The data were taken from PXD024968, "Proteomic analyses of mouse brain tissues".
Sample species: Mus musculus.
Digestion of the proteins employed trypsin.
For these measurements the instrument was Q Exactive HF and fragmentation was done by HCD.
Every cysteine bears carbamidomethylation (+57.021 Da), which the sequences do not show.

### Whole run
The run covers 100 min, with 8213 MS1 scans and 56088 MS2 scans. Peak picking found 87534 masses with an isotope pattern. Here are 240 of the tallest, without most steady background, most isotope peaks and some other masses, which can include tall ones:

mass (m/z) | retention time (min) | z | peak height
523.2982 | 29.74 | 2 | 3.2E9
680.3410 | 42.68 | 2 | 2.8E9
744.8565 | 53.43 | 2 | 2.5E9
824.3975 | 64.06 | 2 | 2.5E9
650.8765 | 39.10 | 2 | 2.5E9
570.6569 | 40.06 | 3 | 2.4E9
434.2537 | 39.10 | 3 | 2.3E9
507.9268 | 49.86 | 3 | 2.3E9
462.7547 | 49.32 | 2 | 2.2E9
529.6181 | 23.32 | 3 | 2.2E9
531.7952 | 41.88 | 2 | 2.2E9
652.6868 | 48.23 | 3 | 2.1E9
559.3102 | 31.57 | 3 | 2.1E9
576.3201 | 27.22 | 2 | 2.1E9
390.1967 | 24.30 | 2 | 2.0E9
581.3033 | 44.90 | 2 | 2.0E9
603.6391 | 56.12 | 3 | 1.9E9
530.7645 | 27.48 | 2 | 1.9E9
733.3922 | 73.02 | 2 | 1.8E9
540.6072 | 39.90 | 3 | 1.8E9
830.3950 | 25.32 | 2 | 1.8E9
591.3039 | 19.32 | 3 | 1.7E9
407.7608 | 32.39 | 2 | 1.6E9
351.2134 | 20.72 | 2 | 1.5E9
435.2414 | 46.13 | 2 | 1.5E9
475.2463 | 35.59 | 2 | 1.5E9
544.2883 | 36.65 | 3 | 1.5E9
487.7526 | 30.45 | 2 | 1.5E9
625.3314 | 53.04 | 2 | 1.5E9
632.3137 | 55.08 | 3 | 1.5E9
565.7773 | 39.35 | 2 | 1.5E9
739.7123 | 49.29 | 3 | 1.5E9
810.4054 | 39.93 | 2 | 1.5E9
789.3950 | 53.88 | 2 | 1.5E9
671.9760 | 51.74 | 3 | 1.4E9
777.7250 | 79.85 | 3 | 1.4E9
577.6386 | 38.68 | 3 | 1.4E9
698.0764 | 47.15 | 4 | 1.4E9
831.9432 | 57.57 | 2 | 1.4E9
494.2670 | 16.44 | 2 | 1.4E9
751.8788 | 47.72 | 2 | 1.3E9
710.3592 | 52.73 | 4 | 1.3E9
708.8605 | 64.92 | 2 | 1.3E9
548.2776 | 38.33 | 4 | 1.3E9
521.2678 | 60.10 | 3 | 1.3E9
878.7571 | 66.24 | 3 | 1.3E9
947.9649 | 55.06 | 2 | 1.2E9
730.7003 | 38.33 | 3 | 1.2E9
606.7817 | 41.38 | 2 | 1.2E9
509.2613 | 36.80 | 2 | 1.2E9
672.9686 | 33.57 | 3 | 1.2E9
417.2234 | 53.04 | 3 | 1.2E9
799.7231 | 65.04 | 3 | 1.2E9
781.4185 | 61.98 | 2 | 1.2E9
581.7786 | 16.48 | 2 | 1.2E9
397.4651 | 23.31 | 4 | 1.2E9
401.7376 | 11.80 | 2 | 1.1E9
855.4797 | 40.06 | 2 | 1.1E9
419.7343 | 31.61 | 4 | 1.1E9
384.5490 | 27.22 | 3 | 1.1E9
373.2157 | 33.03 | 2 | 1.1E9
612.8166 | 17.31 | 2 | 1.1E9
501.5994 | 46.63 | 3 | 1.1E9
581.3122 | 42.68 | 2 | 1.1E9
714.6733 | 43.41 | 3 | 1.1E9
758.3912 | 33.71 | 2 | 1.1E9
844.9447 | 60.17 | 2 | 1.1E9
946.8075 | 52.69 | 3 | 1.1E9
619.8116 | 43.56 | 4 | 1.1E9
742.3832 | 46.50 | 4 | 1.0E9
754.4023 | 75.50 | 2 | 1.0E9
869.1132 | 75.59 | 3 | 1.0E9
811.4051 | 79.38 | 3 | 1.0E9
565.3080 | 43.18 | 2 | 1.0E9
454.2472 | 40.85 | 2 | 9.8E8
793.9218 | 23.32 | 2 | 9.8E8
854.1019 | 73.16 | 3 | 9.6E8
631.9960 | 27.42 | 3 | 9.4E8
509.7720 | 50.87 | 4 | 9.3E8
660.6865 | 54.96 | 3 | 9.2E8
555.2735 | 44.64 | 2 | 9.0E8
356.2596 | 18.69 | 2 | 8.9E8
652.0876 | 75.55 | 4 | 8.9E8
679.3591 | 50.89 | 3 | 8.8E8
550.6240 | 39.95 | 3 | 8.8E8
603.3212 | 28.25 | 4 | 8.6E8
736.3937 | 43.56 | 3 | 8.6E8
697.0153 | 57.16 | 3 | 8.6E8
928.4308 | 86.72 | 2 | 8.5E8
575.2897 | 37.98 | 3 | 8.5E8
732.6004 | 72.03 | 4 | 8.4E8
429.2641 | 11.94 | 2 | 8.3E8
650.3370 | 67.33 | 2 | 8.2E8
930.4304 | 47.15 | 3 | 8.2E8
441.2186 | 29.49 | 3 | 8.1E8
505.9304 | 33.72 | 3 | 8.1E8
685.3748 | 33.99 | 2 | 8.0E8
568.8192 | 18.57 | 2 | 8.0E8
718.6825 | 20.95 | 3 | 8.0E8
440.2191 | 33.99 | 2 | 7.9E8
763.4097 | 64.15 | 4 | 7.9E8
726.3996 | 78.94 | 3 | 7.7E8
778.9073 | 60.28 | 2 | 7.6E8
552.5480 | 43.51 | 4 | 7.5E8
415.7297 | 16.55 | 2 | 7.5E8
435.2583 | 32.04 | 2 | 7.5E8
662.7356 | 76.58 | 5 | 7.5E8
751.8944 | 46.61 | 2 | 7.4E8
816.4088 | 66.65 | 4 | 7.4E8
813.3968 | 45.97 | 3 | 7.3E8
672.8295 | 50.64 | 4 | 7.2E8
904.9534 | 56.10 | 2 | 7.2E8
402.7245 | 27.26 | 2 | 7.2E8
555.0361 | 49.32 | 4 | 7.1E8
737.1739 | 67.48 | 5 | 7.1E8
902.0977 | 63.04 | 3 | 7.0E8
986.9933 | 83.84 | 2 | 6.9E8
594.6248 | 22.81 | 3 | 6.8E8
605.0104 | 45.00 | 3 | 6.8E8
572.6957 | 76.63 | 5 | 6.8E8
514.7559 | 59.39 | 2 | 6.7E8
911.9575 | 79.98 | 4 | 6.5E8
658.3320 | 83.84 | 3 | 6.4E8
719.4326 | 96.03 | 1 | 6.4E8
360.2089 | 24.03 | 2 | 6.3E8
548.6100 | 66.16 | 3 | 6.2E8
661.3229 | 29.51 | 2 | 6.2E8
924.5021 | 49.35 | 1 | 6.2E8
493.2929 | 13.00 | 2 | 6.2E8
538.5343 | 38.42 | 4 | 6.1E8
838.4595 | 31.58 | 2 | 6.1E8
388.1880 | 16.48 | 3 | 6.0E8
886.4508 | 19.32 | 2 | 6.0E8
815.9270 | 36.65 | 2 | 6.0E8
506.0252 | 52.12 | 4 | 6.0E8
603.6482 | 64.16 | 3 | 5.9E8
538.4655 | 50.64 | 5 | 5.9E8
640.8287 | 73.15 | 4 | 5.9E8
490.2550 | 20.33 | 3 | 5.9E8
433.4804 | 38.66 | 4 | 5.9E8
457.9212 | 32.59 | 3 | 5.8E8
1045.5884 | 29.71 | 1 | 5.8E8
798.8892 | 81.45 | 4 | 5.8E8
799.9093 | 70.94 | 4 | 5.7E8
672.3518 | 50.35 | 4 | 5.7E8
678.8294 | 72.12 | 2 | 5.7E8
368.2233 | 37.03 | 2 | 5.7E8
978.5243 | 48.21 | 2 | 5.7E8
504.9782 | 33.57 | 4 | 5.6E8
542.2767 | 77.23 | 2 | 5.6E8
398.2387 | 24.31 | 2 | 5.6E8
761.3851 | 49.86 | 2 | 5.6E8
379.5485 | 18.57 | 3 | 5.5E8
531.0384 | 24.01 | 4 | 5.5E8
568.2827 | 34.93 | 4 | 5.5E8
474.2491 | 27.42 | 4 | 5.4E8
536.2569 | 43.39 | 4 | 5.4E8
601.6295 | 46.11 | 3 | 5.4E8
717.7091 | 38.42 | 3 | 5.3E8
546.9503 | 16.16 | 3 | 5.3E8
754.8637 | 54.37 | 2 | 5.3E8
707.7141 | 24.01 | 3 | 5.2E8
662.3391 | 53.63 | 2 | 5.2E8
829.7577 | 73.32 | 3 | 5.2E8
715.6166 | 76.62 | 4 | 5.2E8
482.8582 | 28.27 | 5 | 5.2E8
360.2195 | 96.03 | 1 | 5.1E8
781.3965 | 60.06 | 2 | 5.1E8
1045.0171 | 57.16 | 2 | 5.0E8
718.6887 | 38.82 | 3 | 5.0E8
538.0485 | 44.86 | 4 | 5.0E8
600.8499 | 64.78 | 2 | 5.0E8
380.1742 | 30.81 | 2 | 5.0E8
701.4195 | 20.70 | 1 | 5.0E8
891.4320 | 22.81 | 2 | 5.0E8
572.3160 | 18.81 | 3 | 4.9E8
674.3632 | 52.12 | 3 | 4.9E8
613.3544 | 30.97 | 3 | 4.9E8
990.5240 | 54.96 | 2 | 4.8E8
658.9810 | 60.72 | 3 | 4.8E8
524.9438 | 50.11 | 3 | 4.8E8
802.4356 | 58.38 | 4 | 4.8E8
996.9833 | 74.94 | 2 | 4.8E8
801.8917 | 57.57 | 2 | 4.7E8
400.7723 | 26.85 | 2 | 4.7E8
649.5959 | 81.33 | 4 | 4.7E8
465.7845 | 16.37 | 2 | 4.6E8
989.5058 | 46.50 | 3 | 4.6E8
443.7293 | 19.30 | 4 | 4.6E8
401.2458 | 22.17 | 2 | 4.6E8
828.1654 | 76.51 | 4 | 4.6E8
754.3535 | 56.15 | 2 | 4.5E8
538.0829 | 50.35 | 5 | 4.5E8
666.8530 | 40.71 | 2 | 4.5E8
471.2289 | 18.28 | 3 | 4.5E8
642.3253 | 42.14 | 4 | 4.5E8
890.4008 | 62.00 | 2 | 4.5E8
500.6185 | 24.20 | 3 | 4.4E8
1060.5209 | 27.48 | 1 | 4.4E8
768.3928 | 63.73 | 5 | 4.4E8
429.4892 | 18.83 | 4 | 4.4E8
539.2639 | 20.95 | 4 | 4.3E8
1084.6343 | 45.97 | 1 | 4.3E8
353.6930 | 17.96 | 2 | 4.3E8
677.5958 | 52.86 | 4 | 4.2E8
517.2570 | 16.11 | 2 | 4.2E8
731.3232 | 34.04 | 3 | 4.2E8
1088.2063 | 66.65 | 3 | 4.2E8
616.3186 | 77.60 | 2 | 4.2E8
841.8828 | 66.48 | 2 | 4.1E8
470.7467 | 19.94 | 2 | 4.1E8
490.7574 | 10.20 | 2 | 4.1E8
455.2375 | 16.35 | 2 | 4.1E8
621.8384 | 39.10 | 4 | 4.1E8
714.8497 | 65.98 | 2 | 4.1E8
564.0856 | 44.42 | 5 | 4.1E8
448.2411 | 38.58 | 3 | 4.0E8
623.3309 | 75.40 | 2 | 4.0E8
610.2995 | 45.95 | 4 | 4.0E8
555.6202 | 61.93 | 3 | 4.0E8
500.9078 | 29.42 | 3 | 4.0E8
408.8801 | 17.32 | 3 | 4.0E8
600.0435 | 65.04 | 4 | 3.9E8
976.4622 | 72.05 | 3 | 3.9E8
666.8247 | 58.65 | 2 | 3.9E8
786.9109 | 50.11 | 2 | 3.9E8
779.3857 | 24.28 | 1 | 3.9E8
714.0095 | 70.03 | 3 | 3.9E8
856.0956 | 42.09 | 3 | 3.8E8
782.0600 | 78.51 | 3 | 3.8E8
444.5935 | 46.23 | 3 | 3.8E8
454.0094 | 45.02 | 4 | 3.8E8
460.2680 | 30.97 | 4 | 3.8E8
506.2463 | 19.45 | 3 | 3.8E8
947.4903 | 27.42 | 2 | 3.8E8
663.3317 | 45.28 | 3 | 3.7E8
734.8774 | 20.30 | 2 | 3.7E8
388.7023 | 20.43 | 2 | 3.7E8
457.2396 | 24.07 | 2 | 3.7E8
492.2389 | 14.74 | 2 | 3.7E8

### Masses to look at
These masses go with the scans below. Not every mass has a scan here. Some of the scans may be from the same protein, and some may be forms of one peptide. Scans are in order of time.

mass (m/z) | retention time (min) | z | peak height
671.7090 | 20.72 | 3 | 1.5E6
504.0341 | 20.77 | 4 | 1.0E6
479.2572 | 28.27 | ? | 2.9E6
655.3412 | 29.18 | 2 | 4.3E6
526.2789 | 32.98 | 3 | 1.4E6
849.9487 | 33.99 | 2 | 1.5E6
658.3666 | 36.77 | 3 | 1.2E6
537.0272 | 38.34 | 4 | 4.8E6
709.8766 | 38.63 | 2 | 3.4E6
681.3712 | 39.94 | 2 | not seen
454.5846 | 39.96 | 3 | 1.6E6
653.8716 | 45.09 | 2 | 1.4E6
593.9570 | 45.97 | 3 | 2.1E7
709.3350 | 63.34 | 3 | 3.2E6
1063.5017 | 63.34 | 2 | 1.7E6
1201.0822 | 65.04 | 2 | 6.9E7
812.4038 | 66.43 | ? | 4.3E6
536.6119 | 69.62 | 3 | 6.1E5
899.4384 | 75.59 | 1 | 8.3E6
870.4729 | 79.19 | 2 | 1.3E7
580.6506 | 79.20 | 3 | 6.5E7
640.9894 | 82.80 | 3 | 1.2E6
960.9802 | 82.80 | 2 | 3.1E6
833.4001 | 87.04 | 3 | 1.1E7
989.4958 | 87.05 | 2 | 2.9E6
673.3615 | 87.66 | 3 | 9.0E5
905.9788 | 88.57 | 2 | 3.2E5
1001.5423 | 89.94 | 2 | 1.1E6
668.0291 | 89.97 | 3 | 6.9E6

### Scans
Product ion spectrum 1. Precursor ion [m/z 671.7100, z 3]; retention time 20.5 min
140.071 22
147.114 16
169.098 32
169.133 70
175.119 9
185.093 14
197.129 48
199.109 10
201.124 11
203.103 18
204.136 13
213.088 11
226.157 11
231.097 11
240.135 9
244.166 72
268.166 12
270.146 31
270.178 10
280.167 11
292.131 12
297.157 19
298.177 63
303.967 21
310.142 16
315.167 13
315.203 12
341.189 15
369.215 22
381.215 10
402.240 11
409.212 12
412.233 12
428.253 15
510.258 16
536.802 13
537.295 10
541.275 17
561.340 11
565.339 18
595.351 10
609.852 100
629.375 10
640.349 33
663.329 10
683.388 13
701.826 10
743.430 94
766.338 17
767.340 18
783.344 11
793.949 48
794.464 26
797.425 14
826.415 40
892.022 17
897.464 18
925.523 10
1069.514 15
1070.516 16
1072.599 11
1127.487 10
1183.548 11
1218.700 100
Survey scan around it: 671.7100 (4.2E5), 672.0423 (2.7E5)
Proposed sequence: ETPVTPAVPPVKNPSSHKK
ID confidence: 0.90
Not ruled out: none
Peak annotations: [(147.11, "y1"), (203.10, "a2"), (213.09, "b2-H2O"), (231.10, "b2"), (268.17, "internal-PAV"), (270.15, "internal-TPA"), (280.17, "internal-TPV-H2O"), (298.18, "internal-TPV"), (310.14, "b3-H2O"), (369.22, "internal-VTPA"), (409.21, "b4-H2O"), (510.26, "b5-H2O"), (561.34, "internal-PAVPPV"), (565.34, "internal-PVTPAV"), (609.85, "y11(2+)"), (683.39, "y6"), (743.43, "y14(2+)"), (793.95, "y15(2+)"), (797.43, "y7"), (892.02, "y17(2+)"), (925.52, "y8"), (1218.70, "y11")]
Probably co-isolated: ASNGDAWVEAHGK/2 at m/z 671.31, with y2 204.14, y4 412.23, y5 541.28, y8 897.46, y10 1069.51, y11 1183.55

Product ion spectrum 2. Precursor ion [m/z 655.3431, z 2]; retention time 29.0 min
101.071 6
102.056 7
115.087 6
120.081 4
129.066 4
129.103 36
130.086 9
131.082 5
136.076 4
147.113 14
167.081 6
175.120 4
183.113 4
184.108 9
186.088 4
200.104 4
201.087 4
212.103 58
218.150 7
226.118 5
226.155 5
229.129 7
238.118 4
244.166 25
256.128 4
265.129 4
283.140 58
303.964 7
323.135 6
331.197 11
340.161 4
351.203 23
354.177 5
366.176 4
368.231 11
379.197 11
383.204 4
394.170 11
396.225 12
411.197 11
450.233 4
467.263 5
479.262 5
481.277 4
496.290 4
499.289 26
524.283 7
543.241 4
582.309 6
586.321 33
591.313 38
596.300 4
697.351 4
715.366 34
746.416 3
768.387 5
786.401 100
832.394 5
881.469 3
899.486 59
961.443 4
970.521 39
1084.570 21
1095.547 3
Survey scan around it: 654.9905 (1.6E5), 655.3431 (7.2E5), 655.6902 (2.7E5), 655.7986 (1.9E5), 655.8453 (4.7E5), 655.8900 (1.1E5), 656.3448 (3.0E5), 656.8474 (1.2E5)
Proposed sequence: GAPNALAESPASPK
ID confidence: 0.99
Not ruled out: none
Peak annotations: [(101.07, "a2"), (102.06, "Imm-E"), (129.07, "b2"), (129.10, "y1-H2O"), (130.09, "y1-NH3"), (147.11, "y1"), (184.11, "internal-PN-CO"), (186.09, "internal-NA"), (201.09, "internal-AE"), (212.10, "internal-PN"), (226.12, "b3"), (226.16, "y2-H2O"), (238.12, "internal-SPA-H2O"), (244.17, "y2"), (256.13, "internal-SPA"), (283.14, "internal-APN"), (323.14, "b4-NH3"), (331.20, "y3"), (340.16, "b4"), (354.18, "internal-APNA"), (383.20, "a5"), (394.17, "b5-NH3"), (396.23, "internal-PNAL"), (411.20, "b5"), (467.26, "internal-PNALA"), (481.28, "y5-H2O"), (496.29, "a6"), (499.29, "y5"), (524.28, "b6"), (582.31, "y12-H2O(2+)"), (586.32, "y6"), (591.31, "y12(2+)"), (697.35, "y7-H2O"), (715.37, "y7"), (768.39, "y8-H2O"), (786.40, "y8"), (881.47, "y9-H2O"), (899.49, "y9"), (970.52, "y10"), (1084.57, "y11")]

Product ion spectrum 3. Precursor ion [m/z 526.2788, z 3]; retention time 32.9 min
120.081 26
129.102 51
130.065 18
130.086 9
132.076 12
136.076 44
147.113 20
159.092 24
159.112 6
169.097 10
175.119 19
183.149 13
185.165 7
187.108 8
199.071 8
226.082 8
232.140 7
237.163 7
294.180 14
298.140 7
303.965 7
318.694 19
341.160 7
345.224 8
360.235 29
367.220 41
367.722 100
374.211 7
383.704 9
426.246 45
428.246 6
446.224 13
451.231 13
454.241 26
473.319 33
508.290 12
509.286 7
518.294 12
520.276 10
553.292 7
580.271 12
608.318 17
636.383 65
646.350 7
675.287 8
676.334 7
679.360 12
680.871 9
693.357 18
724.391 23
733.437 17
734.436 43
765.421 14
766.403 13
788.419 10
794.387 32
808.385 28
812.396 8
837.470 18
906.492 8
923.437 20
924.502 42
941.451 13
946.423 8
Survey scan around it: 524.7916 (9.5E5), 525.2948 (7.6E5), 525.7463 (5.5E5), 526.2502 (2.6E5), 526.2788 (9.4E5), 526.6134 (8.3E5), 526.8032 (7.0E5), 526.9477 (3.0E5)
Proposed sequence: ESVRPGWEYLGRK
ID confidence: 0.99
Not ruled out: none
Peak annotations: [(129.10, "y1-H2O"), (130.09, "y1-NH3"), (136.08, "Imm-Y"), (147.11, "y1"), (159.09, "Imm-W"), (199.07, "b2-H2O"), (237.16, "y4(2+)"), (298.14, "b3-H2O"), (318.69, "y5(2+)"), (341.16, "internal-PGW"), (360.24, "y3"), (374.21, "y6-H2O(2+)"), (454.24, "b4-H2O"), (473.32, "y4"), (520.28, "precursor-H2O(3+)"), (553.29, "y9(2+)"), (608.32, "b6-H2O"), (636.38, "y5"), (680.87, "y11(2+)"), (724.39, "y12(2+)"), (765.42, "y6"), (794.39, "b7-H2O"), (812.40, "b7"), (923.44, "b8-H2O"), (941.45, "b8")]
Probably co-isolated: NQDLEFER/2 at m/z 525.74, with y1 175.12, y3 451.23, y4 580.27, y5 693.36, y6 808.39

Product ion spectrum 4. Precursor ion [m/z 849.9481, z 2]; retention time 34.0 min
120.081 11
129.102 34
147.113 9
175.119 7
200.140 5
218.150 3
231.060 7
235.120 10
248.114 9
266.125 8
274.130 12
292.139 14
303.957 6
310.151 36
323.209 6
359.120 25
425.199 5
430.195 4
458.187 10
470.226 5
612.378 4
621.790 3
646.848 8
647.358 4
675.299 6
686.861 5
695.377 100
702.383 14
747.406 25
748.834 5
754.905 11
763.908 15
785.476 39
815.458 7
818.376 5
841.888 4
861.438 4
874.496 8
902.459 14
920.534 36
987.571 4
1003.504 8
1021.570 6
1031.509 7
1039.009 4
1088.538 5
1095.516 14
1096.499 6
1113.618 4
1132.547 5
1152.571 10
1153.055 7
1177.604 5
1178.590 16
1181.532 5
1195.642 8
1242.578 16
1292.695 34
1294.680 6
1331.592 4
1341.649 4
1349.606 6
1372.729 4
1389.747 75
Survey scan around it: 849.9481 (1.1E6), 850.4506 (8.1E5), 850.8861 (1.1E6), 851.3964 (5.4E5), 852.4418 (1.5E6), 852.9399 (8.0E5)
Proposed sequence: ATHPPSSTPPNPLLNR
ID confidence: 0.99
Not ruled out: none
Peak annotations: [(175.12, "y1"), (235.12, "internal-HP"), (292.14, "b3-H2O"), (310.15, "b3"), (470.23, "internal-PPSST"), (612.38, "y5"), (646.85, "y12(2+)"), (686.86, "y13-NH3(2+)"), (695.38, "y13(2+)"), (754.91, "y14-H2O(2+)"), (763.91, "y14(2+)"), (920.53, "y8"), (1021.57, "y9"), (1195.64, "y11"), (1292.70, "y12"), (1372.73, "y13-NH3"), (1389.75, "y13")]
Probably co-isolated: DDQVFSM(+15.99)NPPKYDK/2 at m/z 850.38, with y1 147.11, b2 231.06, b3 359.12, y3 425.20, b4 458.19, y6 747.41, y9 1095.52, y10 1242.58, y11 1341.65

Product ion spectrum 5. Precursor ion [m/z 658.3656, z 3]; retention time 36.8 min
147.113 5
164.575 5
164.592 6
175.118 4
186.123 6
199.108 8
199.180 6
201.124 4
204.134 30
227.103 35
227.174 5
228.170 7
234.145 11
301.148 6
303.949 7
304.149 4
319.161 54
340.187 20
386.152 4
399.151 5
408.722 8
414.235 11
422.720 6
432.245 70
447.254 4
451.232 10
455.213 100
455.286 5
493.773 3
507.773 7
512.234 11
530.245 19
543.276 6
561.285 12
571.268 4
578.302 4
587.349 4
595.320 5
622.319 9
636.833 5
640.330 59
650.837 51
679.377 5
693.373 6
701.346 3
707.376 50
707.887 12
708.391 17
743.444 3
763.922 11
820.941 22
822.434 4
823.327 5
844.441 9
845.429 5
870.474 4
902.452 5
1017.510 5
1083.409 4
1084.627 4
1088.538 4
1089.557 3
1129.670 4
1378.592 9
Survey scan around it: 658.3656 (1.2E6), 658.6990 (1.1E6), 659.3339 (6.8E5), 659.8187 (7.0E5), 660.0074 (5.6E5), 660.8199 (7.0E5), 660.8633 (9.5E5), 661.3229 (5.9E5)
Proposed sequence: LRNWHHGLSAQILNVKS
ID confidence: 0.99
Not ruled out: none
Peak annotations: [(234.15, "y2"), (422.72, "b6(2+)"), (447.25, "y4"), (451.23, "b7(2+)"), (507.77, "b8(2+)"), (578.30, "b10-NH3(2+)"), (650.84, "b11(2+)"), (679.38, "a5"), (707.38, "b5"), (763.92, "b13(2+)"), (820.94, "b14(2+)"), (844.44, "b6"), (870.47, "b15(2+)"), (1129.67, "y11")]

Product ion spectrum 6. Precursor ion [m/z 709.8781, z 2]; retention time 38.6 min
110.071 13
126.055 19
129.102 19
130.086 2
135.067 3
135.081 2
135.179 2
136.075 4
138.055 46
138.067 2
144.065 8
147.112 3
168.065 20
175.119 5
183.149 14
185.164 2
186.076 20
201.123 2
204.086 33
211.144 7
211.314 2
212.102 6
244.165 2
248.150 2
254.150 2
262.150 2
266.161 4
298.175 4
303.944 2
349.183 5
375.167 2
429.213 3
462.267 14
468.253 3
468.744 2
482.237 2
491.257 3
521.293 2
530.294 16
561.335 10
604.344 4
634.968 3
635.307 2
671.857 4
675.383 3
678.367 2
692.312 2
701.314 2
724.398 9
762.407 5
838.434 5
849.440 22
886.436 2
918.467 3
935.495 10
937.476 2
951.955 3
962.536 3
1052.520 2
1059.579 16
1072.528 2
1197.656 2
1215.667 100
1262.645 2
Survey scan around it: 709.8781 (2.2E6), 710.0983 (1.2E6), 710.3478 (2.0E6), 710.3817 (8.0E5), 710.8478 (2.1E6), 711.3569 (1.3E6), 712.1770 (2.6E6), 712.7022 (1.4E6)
Proposed sequence: GVPISSALTQSR with O-linked sugar of composition HexNAc1 (+203.079 Da) (unlocalised)
ID confidence: 0.90
Not ruled out: none
Peak annotations: [(129.10, "a2"), (138.06, "HexNAc fragment oxonium"), (144.07, "HexNAc fragment oxonium"), (168.07, "HexNAc-2H2O oxonium"), (175.12, "y1"), (183.15, "internal-PI-CO"), (186.08, "HexNAc-H2O oxonium"), (201.12, "internal-IS"), (204.09, "HexNAc oxonium"), (211.14, "internal-PI"), (254.15, "b3"), (262.15, "y2"), (298.18, "internal-PIS"), (491.26, "y4"), (521.29, "y10-H2O(2+)"), (530.29, "y10(2+)"), (604.34, "y5"), (675.38, "y6"), (762.41, "y7"), (849.44, "y8"), (962.54, "y9"), (1059.58, "y10"), (1215.67, "Y0")]

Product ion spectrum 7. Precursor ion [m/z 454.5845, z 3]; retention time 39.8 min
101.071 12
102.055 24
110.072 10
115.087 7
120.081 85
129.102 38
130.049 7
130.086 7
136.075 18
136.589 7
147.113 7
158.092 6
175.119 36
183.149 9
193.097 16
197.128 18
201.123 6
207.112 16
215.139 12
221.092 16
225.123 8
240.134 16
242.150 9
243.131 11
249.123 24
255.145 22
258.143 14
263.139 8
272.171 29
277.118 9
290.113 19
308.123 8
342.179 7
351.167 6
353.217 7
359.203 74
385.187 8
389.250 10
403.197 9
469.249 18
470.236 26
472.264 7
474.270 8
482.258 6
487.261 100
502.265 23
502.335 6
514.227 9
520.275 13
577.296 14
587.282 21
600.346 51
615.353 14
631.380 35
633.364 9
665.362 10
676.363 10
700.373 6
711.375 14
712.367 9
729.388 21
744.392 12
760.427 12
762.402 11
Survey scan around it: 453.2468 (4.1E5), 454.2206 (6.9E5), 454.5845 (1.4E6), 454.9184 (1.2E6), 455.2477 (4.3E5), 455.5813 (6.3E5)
Proposed sequence: EKYVLELQSPR
ID confidence: 0.99
Not ruled out: none
Peak annotations: [(101.07, "Imm-Q"), (102.06, "a1"), (136.08, "Imm-Y"), (136.59, "y2(2+)"), (158.09, "y1-NH3"), (175.12, "y1"), (215.14, "internal-LE-CO"), (225.12, "internal-LE-H2O"), (240.13, "b2-H2O"), (242.15, "internal-LQ"), (243.13, "internal-LE"), (255.15, "y2-NH3"), (258.14, "b2"), (263.14, "internal-YV"), (272.17, "y2"), (342.18, "y3-NH3"), (359.20, "y3"), (403.20, "b3-H2O"), (469.25, "y4-H2O"), (470.24, "y4-NH3"), (487.26, "y4"), (502.27, "b4-H2O"), (520.28, "b4"), (600.35, "y5"), (615.35, "b5-H2O"), (633.36, "b5"), (711.38, "y6-H2O"), (712.37, "y6-NH3"), (729.39, "y6"), (744.39, "b6-H2O"), (762.40, "b6")]
Probably co-isolated: RAPFDLFENKK/3 at m/z 455.58, with y1 147.11, y3 389.25, b4 472.26, y5 665.36, b6 700.37

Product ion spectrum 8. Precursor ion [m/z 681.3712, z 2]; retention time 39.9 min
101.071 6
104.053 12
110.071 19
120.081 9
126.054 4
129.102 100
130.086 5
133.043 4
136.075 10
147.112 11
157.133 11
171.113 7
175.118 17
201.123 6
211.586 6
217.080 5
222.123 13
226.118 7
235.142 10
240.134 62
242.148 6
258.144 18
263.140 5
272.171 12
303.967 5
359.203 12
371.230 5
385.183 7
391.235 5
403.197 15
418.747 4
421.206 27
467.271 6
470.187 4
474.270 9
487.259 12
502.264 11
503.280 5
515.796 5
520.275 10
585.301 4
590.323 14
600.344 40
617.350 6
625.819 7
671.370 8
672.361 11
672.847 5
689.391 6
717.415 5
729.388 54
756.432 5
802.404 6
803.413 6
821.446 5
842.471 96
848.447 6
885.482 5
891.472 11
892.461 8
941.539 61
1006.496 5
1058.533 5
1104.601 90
The same neutral mass as scan 7, in a different charge state and at about the same time. Recurring here: that scan's b2, b4, y1, y2, y3, y4, y5 and y6.
Proposed sequence: EKYVLELQSPR
ID confidence: 0.99
Not ruled out: none
Peak annotations: [(101.07, "Imm-Q"), (136.08, "Imm-Y"), (175.12, "y1"), (235.14, "internal-YV-CO"), (240.13, "b2-H2O"), (242.15, "internal-LQ"), (258.14, "b2"), (263.14, "internal-YV"), (272.17, "y2"), (359.20, "y3"), (391.24, "internal-KYV"), (403.20, "b3-H2O"), (421.21, "b3"), (487.26, "y4"), (502.26, "b4-H2O"), (520.28, "b4"), (600.34, "y5"), (672.36, "precursor-H2O(2+)"), (729.39, "y6"), (842.47, "y7"), (941.54, "y8"), (1104.60, "y9")]

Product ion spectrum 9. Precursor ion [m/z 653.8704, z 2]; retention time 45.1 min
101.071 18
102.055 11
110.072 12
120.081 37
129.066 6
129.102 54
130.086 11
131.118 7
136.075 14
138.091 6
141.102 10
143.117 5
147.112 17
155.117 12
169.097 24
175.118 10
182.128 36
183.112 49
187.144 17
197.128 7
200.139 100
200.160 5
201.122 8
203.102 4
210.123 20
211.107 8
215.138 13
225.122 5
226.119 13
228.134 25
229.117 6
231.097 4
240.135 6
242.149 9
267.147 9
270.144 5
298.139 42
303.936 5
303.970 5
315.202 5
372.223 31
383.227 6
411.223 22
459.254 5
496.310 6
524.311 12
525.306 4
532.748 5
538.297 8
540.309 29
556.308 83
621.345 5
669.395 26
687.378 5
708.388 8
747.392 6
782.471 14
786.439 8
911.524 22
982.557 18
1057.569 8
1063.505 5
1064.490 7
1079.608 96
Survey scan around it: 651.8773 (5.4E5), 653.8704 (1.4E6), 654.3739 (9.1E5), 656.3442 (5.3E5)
Proposed sequence: QVPAEILPSPQK
ID confidence: 0.99
Not ruled out: none
Peak annotations: [(101.07, "a1"), (102.06, "Imm-E"), (129.10, "y1-H2O"), (130.09, "y1-NH3"), (141.10, "internal-PA-CO"), (147.11, "y1"), (169.10, "internal-PA"), (197.13, "internal-VP"), (200.14, "a2"), (210.12, "b2-H2O"), (211.11, "b2-NH3"), (226.12, "internal-PQ"), (228.13, "b2"), (298.14, "internal-PAE"), (372.22, "y3"), (383.23, "y7-NH3(2+)"), (411.22, "internal-PAEI"), (459.25, "y4"), (524.31, "internal-PAEIL"), (538.30, "y5-H2O"), (540.31, "y10(2+)"), (556.31, "y5"), (669.40, "y6"), (782.47, "y7"), (911.52, "y8"), (982.56, "y9"), (1079.61, "y10")]

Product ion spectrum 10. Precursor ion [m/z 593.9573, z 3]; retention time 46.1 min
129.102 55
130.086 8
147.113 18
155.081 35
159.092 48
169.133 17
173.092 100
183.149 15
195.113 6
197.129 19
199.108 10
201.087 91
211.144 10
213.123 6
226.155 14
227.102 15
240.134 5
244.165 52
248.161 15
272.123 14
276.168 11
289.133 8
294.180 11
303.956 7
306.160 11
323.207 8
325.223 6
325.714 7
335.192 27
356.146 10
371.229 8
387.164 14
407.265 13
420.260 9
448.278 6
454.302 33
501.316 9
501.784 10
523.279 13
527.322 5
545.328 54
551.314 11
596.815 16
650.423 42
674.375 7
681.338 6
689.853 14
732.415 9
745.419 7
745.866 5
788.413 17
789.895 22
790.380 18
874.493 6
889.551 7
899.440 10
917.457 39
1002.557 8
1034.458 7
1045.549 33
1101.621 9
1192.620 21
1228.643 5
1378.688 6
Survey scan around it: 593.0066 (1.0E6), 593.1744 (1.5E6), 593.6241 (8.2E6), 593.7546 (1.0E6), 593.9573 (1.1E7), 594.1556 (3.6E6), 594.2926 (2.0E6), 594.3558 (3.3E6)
Proposed sequence: no reliable match

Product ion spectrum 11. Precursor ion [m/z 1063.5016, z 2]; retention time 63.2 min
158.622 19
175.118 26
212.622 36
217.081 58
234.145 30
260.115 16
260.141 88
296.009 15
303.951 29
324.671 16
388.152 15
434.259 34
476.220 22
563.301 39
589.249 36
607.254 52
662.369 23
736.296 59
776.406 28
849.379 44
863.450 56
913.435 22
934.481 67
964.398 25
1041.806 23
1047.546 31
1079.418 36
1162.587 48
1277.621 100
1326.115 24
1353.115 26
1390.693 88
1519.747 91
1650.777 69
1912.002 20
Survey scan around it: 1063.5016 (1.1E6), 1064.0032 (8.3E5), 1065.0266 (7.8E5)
Proposed sequence: SEMKMEIDDLASNVETVSK
ID confidence: 0.99
Not ruled out: none
Peak annotations: [(217.08, "b2"), (234.15, "y2"), (260.14, "internal-MK"), (434.26, "y4"), (476.22, "b4"), (563.30, "y5"), (589.25, "b5-H2O"), (607.25, "b5"), (662.37, "y6"), (736.30, "b6"), (776.41, "y7"), (849.38, "b7"), (863.45, "y8"), (934.48, "y9"), (964.40, "b8"), (1079.42, "b9"), (1162.59, "y11"), (1277.62, "y12"), (1390.69, "y13"), (1519.75, "y14"), (1650.78, "y15")]

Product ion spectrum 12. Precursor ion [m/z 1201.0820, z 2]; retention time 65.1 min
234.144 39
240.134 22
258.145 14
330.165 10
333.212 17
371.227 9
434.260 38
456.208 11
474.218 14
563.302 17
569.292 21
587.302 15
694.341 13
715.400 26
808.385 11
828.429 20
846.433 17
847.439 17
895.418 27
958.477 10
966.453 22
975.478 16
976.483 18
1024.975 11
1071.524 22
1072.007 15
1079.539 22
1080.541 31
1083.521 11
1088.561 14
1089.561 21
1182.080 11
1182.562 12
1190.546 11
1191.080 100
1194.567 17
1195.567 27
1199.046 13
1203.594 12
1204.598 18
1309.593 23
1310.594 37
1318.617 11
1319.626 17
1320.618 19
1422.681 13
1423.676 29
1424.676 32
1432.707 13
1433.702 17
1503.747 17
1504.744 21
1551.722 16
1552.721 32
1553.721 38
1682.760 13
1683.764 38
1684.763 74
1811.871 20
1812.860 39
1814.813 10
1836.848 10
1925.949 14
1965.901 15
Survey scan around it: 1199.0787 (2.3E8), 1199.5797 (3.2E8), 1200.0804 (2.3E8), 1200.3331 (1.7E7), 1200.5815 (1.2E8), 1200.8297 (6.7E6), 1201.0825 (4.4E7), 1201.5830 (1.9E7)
Proposed sequence: EKSEMKM(+15.99)EIDDLASNVETVSK isolated at M+2
ID confidence: 0.55
Not ruled out: EKSEM(+15.99)KMEIDDLASNVETVSK isolated at M+2 (0.10); another sequence or form (0.35)
The site of the modification is ambiguous.
Peak annotations for the first candidate: [(234.14, "y2"), (240.13, "b2-H2O"), (258.15, "b2"), (330.17, "internal-VET"), (333.21, "y3"), (434.26, "y4"), (456.21, "b4-H2O"), (474.22, "b4"), (563.30, "y5"), (1024.98, "b18-H2O(2+)"), (1836.85, "b16"), (1965.90, "b17")]

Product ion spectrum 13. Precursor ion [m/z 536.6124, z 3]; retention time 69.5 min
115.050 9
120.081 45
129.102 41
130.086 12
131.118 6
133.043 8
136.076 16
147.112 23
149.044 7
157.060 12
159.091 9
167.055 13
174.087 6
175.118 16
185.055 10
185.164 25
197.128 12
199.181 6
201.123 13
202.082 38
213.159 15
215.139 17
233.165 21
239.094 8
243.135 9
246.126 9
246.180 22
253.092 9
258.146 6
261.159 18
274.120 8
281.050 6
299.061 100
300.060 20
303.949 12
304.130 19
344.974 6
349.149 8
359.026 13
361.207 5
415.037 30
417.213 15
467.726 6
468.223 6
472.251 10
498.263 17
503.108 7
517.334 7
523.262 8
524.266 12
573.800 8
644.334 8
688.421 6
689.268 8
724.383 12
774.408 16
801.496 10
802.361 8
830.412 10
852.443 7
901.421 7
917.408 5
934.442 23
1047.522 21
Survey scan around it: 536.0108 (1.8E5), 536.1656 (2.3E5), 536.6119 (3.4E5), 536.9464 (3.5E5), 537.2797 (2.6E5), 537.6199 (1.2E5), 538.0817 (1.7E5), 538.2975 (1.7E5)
Proposed sequence: SNFLVLCYLHDVK
ID confidence: 0.99
Not ruled out: none
Peak annotations: [(120.08, "Imm-F"), (129.10, "y1-H2O"), (130.09, "y1-NH3"), (133.04, "Imm-C(cam)"), (136.08, "Imm-Y"), (147.11, "y1"), (174.09, "a2"), (185.06, "b2-NH3"), (202.08, "b2"), (246.18, "y2"), (349.15, "b3"), (361.21, "y3"), (467.73, "y7(2+)"), (468.22, "y7(2+) 13C"), (498.26, "y4"), (524.27, "y8(2+)"), (573.80, "y9(2+)"), (774.41, "y6"), (917.41, "y7-NH3"), (934.44, "y7"), (1047.52, "y8")]

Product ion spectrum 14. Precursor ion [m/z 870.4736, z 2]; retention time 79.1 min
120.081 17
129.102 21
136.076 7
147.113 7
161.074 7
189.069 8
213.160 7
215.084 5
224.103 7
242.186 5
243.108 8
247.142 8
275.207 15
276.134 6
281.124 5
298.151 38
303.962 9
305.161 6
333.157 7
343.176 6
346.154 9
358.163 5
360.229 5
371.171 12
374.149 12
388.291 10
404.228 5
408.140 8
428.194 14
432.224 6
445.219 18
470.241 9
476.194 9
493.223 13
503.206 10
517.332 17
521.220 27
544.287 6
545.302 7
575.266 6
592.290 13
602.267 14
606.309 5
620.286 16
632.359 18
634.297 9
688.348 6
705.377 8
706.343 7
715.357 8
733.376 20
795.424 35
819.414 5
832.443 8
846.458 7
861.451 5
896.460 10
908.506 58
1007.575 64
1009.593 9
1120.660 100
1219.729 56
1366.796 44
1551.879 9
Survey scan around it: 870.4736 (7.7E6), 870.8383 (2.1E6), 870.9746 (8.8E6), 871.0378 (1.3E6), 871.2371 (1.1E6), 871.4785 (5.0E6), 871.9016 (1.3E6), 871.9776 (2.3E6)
Proposed sequence: GMGGAFVLVLYDEIKK
ID confidence: 0.99
Not ruled out: none
Peak annotations: [(120.08, "Imm-F"), (129.10, "y1-H2O"), (136.08, "Imm-Y"), (147.11, "y1"), (161.07, "a2"), (189.07, "b2"), (213.16, "internal-VL"), (242.19, "internal-IK"), (247.14, "internal-FV"), (275.21, "y2"), (276.13, "internal-GAF"), (333.16, "internal-GGAF"), (346.15, "a5"), (358.16, "internal-DEI"), (360.23, "internal-FVL"), (374.15, "b5"), (388.29, "y3"), (408.14, "internal-YDE"), (493.22, "a6"), (503.21, "b6-H2O"), (517.33, "y4"), (521.22, "b6"), (592.29, "a7"), (620.29, "b7"), (632.36, "y5"), (705.38, "a8"), (715.36, "b8-H2O"), (733.38, "b8"), (795.42, "y6"), (832.44, "b9"), (908.51, "y7"), (1007.58, "y8"), (1120.66, "y9"), (1219.73, "y10"), (1366.80, "y11"), (1551.88, "y14")]

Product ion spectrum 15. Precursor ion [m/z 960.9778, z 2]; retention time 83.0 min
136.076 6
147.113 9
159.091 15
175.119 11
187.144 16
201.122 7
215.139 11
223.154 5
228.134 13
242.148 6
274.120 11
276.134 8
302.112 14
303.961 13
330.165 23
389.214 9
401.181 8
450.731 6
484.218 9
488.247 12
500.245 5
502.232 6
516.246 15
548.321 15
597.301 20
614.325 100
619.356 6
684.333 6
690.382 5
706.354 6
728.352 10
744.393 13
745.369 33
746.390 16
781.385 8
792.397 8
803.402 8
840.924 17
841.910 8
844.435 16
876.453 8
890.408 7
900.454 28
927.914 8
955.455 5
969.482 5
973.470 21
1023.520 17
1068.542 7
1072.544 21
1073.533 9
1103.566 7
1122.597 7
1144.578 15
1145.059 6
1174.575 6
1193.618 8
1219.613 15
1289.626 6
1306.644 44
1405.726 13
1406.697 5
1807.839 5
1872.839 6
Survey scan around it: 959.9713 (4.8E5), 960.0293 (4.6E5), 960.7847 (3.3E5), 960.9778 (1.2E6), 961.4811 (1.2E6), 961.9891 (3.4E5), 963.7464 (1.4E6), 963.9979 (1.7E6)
Proposed sequence: TIDWVSFVEVMPQNQK
ID confidence: 0.99
Not ruled out: none
Peak annotations: [(147.11, "y1"), (159.09, "Imm-W"), (187.14, "a2"), (215.14, "b2"), (274.12, "internal-DW-CO"), (302.11, "internal-DW"), (330.17, "b3"), (389.21, "y3"), (401.18, "internal-DWV"), (488.25, "a4"), (500.25, "y4-NH3"), (516.25, "b4"), (597.30, "b5-H2O"), (614.33, "y5"), (684.33, "b6-H2O"), (745.37, "y6"), (844.44, "y7"), (973.47, "y8"), (1072.54, "y9"), (1219.61, "y10"), (1289.63, "b11-H2O"), (1306.64, "y11"), (1405.73, "y12")]

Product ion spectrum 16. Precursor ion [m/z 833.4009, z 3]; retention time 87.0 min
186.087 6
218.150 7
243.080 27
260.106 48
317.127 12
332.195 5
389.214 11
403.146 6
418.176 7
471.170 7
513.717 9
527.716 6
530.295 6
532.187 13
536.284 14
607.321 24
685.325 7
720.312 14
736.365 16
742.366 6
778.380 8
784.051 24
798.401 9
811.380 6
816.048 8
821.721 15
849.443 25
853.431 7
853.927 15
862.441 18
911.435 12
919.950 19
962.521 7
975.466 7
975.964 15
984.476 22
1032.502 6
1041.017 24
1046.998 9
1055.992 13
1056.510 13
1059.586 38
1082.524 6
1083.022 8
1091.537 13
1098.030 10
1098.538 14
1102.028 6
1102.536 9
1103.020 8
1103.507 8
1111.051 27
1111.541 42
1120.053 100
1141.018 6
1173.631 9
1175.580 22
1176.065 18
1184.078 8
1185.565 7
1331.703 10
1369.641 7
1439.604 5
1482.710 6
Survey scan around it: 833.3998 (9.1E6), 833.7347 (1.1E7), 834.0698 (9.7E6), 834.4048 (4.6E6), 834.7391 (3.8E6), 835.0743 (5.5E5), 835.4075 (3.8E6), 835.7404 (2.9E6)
Proposed sequence: unassigned

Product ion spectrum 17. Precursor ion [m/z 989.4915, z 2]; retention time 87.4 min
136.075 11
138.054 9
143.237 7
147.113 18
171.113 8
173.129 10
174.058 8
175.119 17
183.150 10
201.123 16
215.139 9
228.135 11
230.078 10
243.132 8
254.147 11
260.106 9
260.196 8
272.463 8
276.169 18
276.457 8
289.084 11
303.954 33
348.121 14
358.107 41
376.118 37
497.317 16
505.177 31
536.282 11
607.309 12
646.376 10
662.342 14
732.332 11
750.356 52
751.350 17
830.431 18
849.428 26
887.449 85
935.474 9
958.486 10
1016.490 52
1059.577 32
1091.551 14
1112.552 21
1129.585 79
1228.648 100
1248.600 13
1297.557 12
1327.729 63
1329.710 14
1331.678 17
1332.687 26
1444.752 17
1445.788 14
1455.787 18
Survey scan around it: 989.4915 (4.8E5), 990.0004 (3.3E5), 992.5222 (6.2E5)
Proposed sequence: (+42.01)-MDSFKVVLEGPAPWGFR
ID confidence: 0.90
Not ruled out: none
Peak annotations: [(174.06, "b1"), (175.12, "y1"), (215.14, "internal-LE-CO"), (243.13, "internal-LE"), (276.17, "internal-FK"), (289.08, "b2"), (348.12, "a3"), (358.11, "b3-H2O"), (376.12, "b3"), (505.18, "b4-H2O"), (662.34, "y5"), (732.33, "b6-H2O"), (750.36, "b6"), (830.43, "y7"), (849.43, "b7"), (887.45, "y8"), (1016.49, "y9"), (1091.55, "b9"), (1112.55, "y10-NH3"), (1129.59, "y10"), (1228.65, "y11"), (1327.73, "y12"), (1455.79, "y13")]

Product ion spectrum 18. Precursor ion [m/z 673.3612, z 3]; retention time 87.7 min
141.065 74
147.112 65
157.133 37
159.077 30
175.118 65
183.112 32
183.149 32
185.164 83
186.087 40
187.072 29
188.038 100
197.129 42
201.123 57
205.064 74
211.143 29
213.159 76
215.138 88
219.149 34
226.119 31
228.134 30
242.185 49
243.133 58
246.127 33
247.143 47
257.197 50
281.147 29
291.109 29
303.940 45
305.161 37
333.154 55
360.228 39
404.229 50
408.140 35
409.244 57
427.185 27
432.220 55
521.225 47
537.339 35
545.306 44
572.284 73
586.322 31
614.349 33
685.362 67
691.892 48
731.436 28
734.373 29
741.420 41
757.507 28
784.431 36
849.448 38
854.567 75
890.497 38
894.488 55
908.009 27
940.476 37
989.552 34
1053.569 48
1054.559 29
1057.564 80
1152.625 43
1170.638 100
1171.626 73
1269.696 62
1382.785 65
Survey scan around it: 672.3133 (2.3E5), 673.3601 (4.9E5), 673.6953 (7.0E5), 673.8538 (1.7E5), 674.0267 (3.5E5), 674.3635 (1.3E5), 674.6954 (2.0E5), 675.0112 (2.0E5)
Proposed sequence: GM(+15.99)GGAFVLVLYDEIKKYV
ID confidence: 0.99
Not ruled out: none
Peak annotations: [(141.07, "b2-CH4SO"), (186.09, "internal-GGA"), (205.06, "b2"), (281.15, "y2"), (333.15, "internal-GGAF"), (360.23, "internal-FVL"), (408.14, "internal-YDE"), (409.24, "y3"), (521.23, "internal-LYDE"), (537.34, "y4"), (685.36, "b8-CH4SO"), (691.89, "y11(2+)"), (741.42, "y12(2+)"), (784.43, "b9-CH4SO"), (894.49, "y7"), (1057.56, "y8"), (1152.63, "y9-H2O"), (1170.64, "y9"), (1269.70, "y10"), (1382.79, "y11")]

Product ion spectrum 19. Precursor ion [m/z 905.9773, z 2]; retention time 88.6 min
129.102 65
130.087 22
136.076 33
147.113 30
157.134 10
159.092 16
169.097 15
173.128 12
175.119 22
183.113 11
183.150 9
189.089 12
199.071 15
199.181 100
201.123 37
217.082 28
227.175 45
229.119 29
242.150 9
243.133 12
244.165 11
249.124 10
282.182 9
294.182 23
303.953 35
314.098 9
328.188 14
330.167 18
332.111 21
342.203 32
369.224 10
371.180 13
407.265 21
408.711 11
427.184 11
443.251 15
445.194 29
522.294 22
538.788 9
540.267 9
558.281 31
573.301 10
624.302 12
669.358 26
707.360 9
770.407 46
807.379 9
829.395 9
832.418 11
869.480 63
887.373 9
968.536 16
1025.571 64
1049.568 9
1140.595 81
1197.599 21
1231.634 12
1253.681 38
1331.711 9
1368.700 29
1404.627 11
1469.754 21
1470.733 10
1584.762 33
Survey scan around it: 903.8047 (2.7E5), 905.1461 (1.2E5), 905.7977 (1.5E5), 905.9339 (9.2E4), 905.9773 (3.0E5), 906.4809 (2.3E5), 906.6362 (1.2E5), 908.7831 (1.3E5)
Proposed sequence: LLDTDLDGVVTFDLFK
ID confidence: 0.99
Not ruled out: none
Peak annotations: [(129.10, "y1-H2O"), (130.09, "y1-NH3"), (147.11, "y1"), (173.13, "internal-VT-CO"), (183.11, "internal-VT-H2O"), (189.09, "internal-DT-CO"), (199.07, "internal-DT-H2O"), (199.18, "a2"), (201.12, "internal-VT"), (217.08, "internal-DT"), (227.18, "b2"), (229.12, "internal-LD"), (249.12, "internal-TF"), (294.18, "y2"), (314.10, "internal-DTD-H2O"), (330.17, "internal-LDT"), (332.11, "internal-DTD"), (342.20, "b3"), (407.27, "y3"), (443.25, "b4"), (445.19, "internal-LDTD"), (522.29, "y4"), (540.27, "b5-H2O"), (558.28, "b5"), (669.36, "y5"), (770.41, "y6"), (869.48, "y7"), (968.54, "y8"), (1025.57, "y9"), (1140.60, "y10"), (1253.68, "y11"), (1368.70, "y12"), (1469.75, "y13")]

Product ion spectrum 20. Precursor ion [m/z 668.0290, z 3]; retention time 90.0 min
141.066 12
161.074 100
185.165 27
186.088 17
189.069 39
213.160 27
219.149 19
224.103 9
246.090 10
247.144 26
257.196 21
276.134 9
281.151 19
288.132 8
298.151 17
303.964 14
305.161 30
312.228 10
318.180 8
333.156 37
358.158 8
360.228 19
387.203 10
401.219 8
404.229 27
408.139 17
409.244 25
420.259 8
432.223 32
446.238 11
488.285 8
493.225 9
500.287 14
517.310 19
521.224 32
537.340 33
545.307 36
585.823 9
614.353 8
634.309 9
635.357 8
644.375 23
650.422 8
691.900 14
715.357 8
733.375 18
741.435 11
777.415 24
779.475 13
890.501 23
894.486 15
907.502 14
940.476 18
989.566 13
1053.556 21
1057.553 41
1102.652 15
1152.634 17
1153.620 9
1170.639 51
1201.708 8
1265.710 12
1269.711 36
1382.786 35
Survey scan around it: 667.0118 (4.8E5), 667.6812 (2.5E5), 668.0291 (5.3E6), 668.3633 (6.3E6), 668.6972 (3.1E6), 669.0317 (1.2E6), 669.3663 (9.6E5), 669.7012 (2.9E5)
Compared with scan 18, this peptide measures about 16.00 Da lighter. The peaks in common include scan 18's y4, y7, y8, y9, y10, y11, y11(2+) and y12(2+). Moved by the same mass: scan 18's b2 to 189.07.
Proposed sequence: GMGGAFVLVLYDEIKKYV
ID confidence: 0.99
Not ruled out: none
Peak annotations: [(161.07, "a2"), (185.17, "internal-VL-CO"), (186.09, "internal-GGA"), (189.07, "b2"), (213.16, "internal-VL"), (219.15, "internal-FV-CO"), (246.09, "b3"), (247.14, "internal-FV"), (257.20, "internal-KK"), (276.13, "internal-GAF"), (281.15, "y2"), (312.23, "internal-VLV"), (318.18, "internal-AFV"), (333.16, "internal-GGAF"), (358.16, "internal-DEI"), (360.23, "internal-FVL"), (408.14, "internal-YDE"), (409.24, "y3"), (420.26, "internal-KKY"), (493.23, "a6"), (521.22, "b6"), (537.34, "y4"), (585.82, "y9(2+)"), (635.36, "y10(2+)"), (650.42, "y5"), (691.90, "y11(2+)"), (715.36, "b8-H2O"), (733.38, "b8"), (741.44, "y12(2+)"), (779.48, "y6"), (894.49, "y7"), (907.50, "y16(2+)"), (1057.55, "y8"), (1152.63, "y9-H2O"), (1153.62, "y9-NH3"), (1170.64, "y9"), (1269.71, "y10"), (1382.79, "y11")]

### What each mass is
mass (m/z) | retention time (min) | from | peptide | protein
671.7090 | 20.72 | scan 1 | ETPVTPAVPPVKNPSSHKK | Naca
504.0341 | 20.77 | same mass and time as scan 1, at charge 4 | ETPVTPAVPPVKNPSSHKK | Naca
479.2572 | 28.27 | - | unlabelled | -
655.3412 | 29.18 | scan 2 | GAPNALAESPASPK | Naca
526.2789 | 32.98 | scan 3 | ESVRPGWEYLGRK | Hhatl
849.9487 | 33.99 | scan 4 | ATHPPSSTPPNPLLNR | Cacnb1
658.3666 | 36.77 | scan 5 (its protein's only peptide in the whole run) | LRNWHHGLSAQILNVKS | Ldb3 (rests on one peptide)
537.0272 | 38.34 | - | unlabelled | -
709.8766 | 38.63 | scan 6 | GVPISSALTQSR plus O-linked sugar of composition HexNAc1 (+203.079 Da), site not determined | Naca
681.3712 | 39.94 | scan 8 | EKYVLELQSPR | Pdlim7
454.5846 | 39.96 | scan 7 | EKYVLELQSPR | Pdlim7
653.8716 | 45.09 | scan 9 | QVPAEILPSPQK | Naca
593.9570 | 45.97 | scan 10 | unlabelled | -
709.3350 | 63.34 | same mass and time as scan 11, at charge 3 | SEMKMEIDDLASNVETVSK | Myh2
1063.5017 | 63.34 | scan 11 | SEMKMEIDDLASNVETVSK | Myh2
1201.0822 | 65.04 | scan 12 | EKSEMKM(+15.99)EIDDLASNVETVSK isolated at M+2 (uncertain) | Myh2, if the peptide is right
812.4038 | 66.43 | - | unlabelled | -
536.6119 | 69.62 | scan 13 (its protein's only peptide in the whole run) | SNFLVLCYLHDVK | Prep (rests on one peptide)
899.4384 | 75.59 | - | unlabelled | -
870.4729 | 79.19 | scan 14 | GMGGAFVLVLYDEIKK | Slc25a4 (or a close relative)
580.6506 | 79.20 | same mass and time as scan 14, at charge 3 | GMGGAFVLVLYDEIKK | Slc25a4 (or a close relative)
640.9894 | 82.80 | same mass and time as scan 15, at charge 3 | TIDWVSFVEVMPQNQK | Atp5pd
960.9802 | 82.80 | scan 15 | TIDWVSFVEVMPQNQK | Atp5pd
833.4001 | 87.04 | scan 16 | unlabelled | -
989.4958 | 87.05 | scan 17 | (+42.01)-MDSFKVVLEGPAPWGFR | Pdlim7 (or a close relative)
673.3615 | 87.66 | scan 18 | GM(+15.99)GGAFVLVLYDEIKKYV | Slc25a4
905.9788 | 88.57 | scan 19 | LLDTDLDGVVTFDLFK | Capn1
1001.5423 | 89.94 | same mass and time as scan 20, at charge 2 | GMGGAFVLVLYDEIKKYV | Slc25a4
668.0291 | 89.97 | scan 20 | GMGGAFVLVLYDEIKKYV | Slc25a4

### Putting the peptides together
- Scans 1, 2, 6 and 9: 4 peptides of Nascent polypeptide-associated complex subunit alpha, muscle-specific form (Naca, P70670). These scans cover residues 236-247, 782-793, 1274-1287 and 1544-1562 of its 2187 residues.
- Scans 7, 8 and 17: 2 peptides of Isoform 2 of PDZ and LIM domain protein 7 (Pdlim7, Q3TJD7-2). These scans cover residues 1-17 and 158-168 of its 188 residues. 1 of the peptides could also come from a close relative.
- Scans 14, 18 and 20: 2 peptides of ADP/ATP translocase 1 (Slc25a4, P48962). These scans cover residues 281-298 of its 298 residues. 1 of the peptides could also come from a close relative.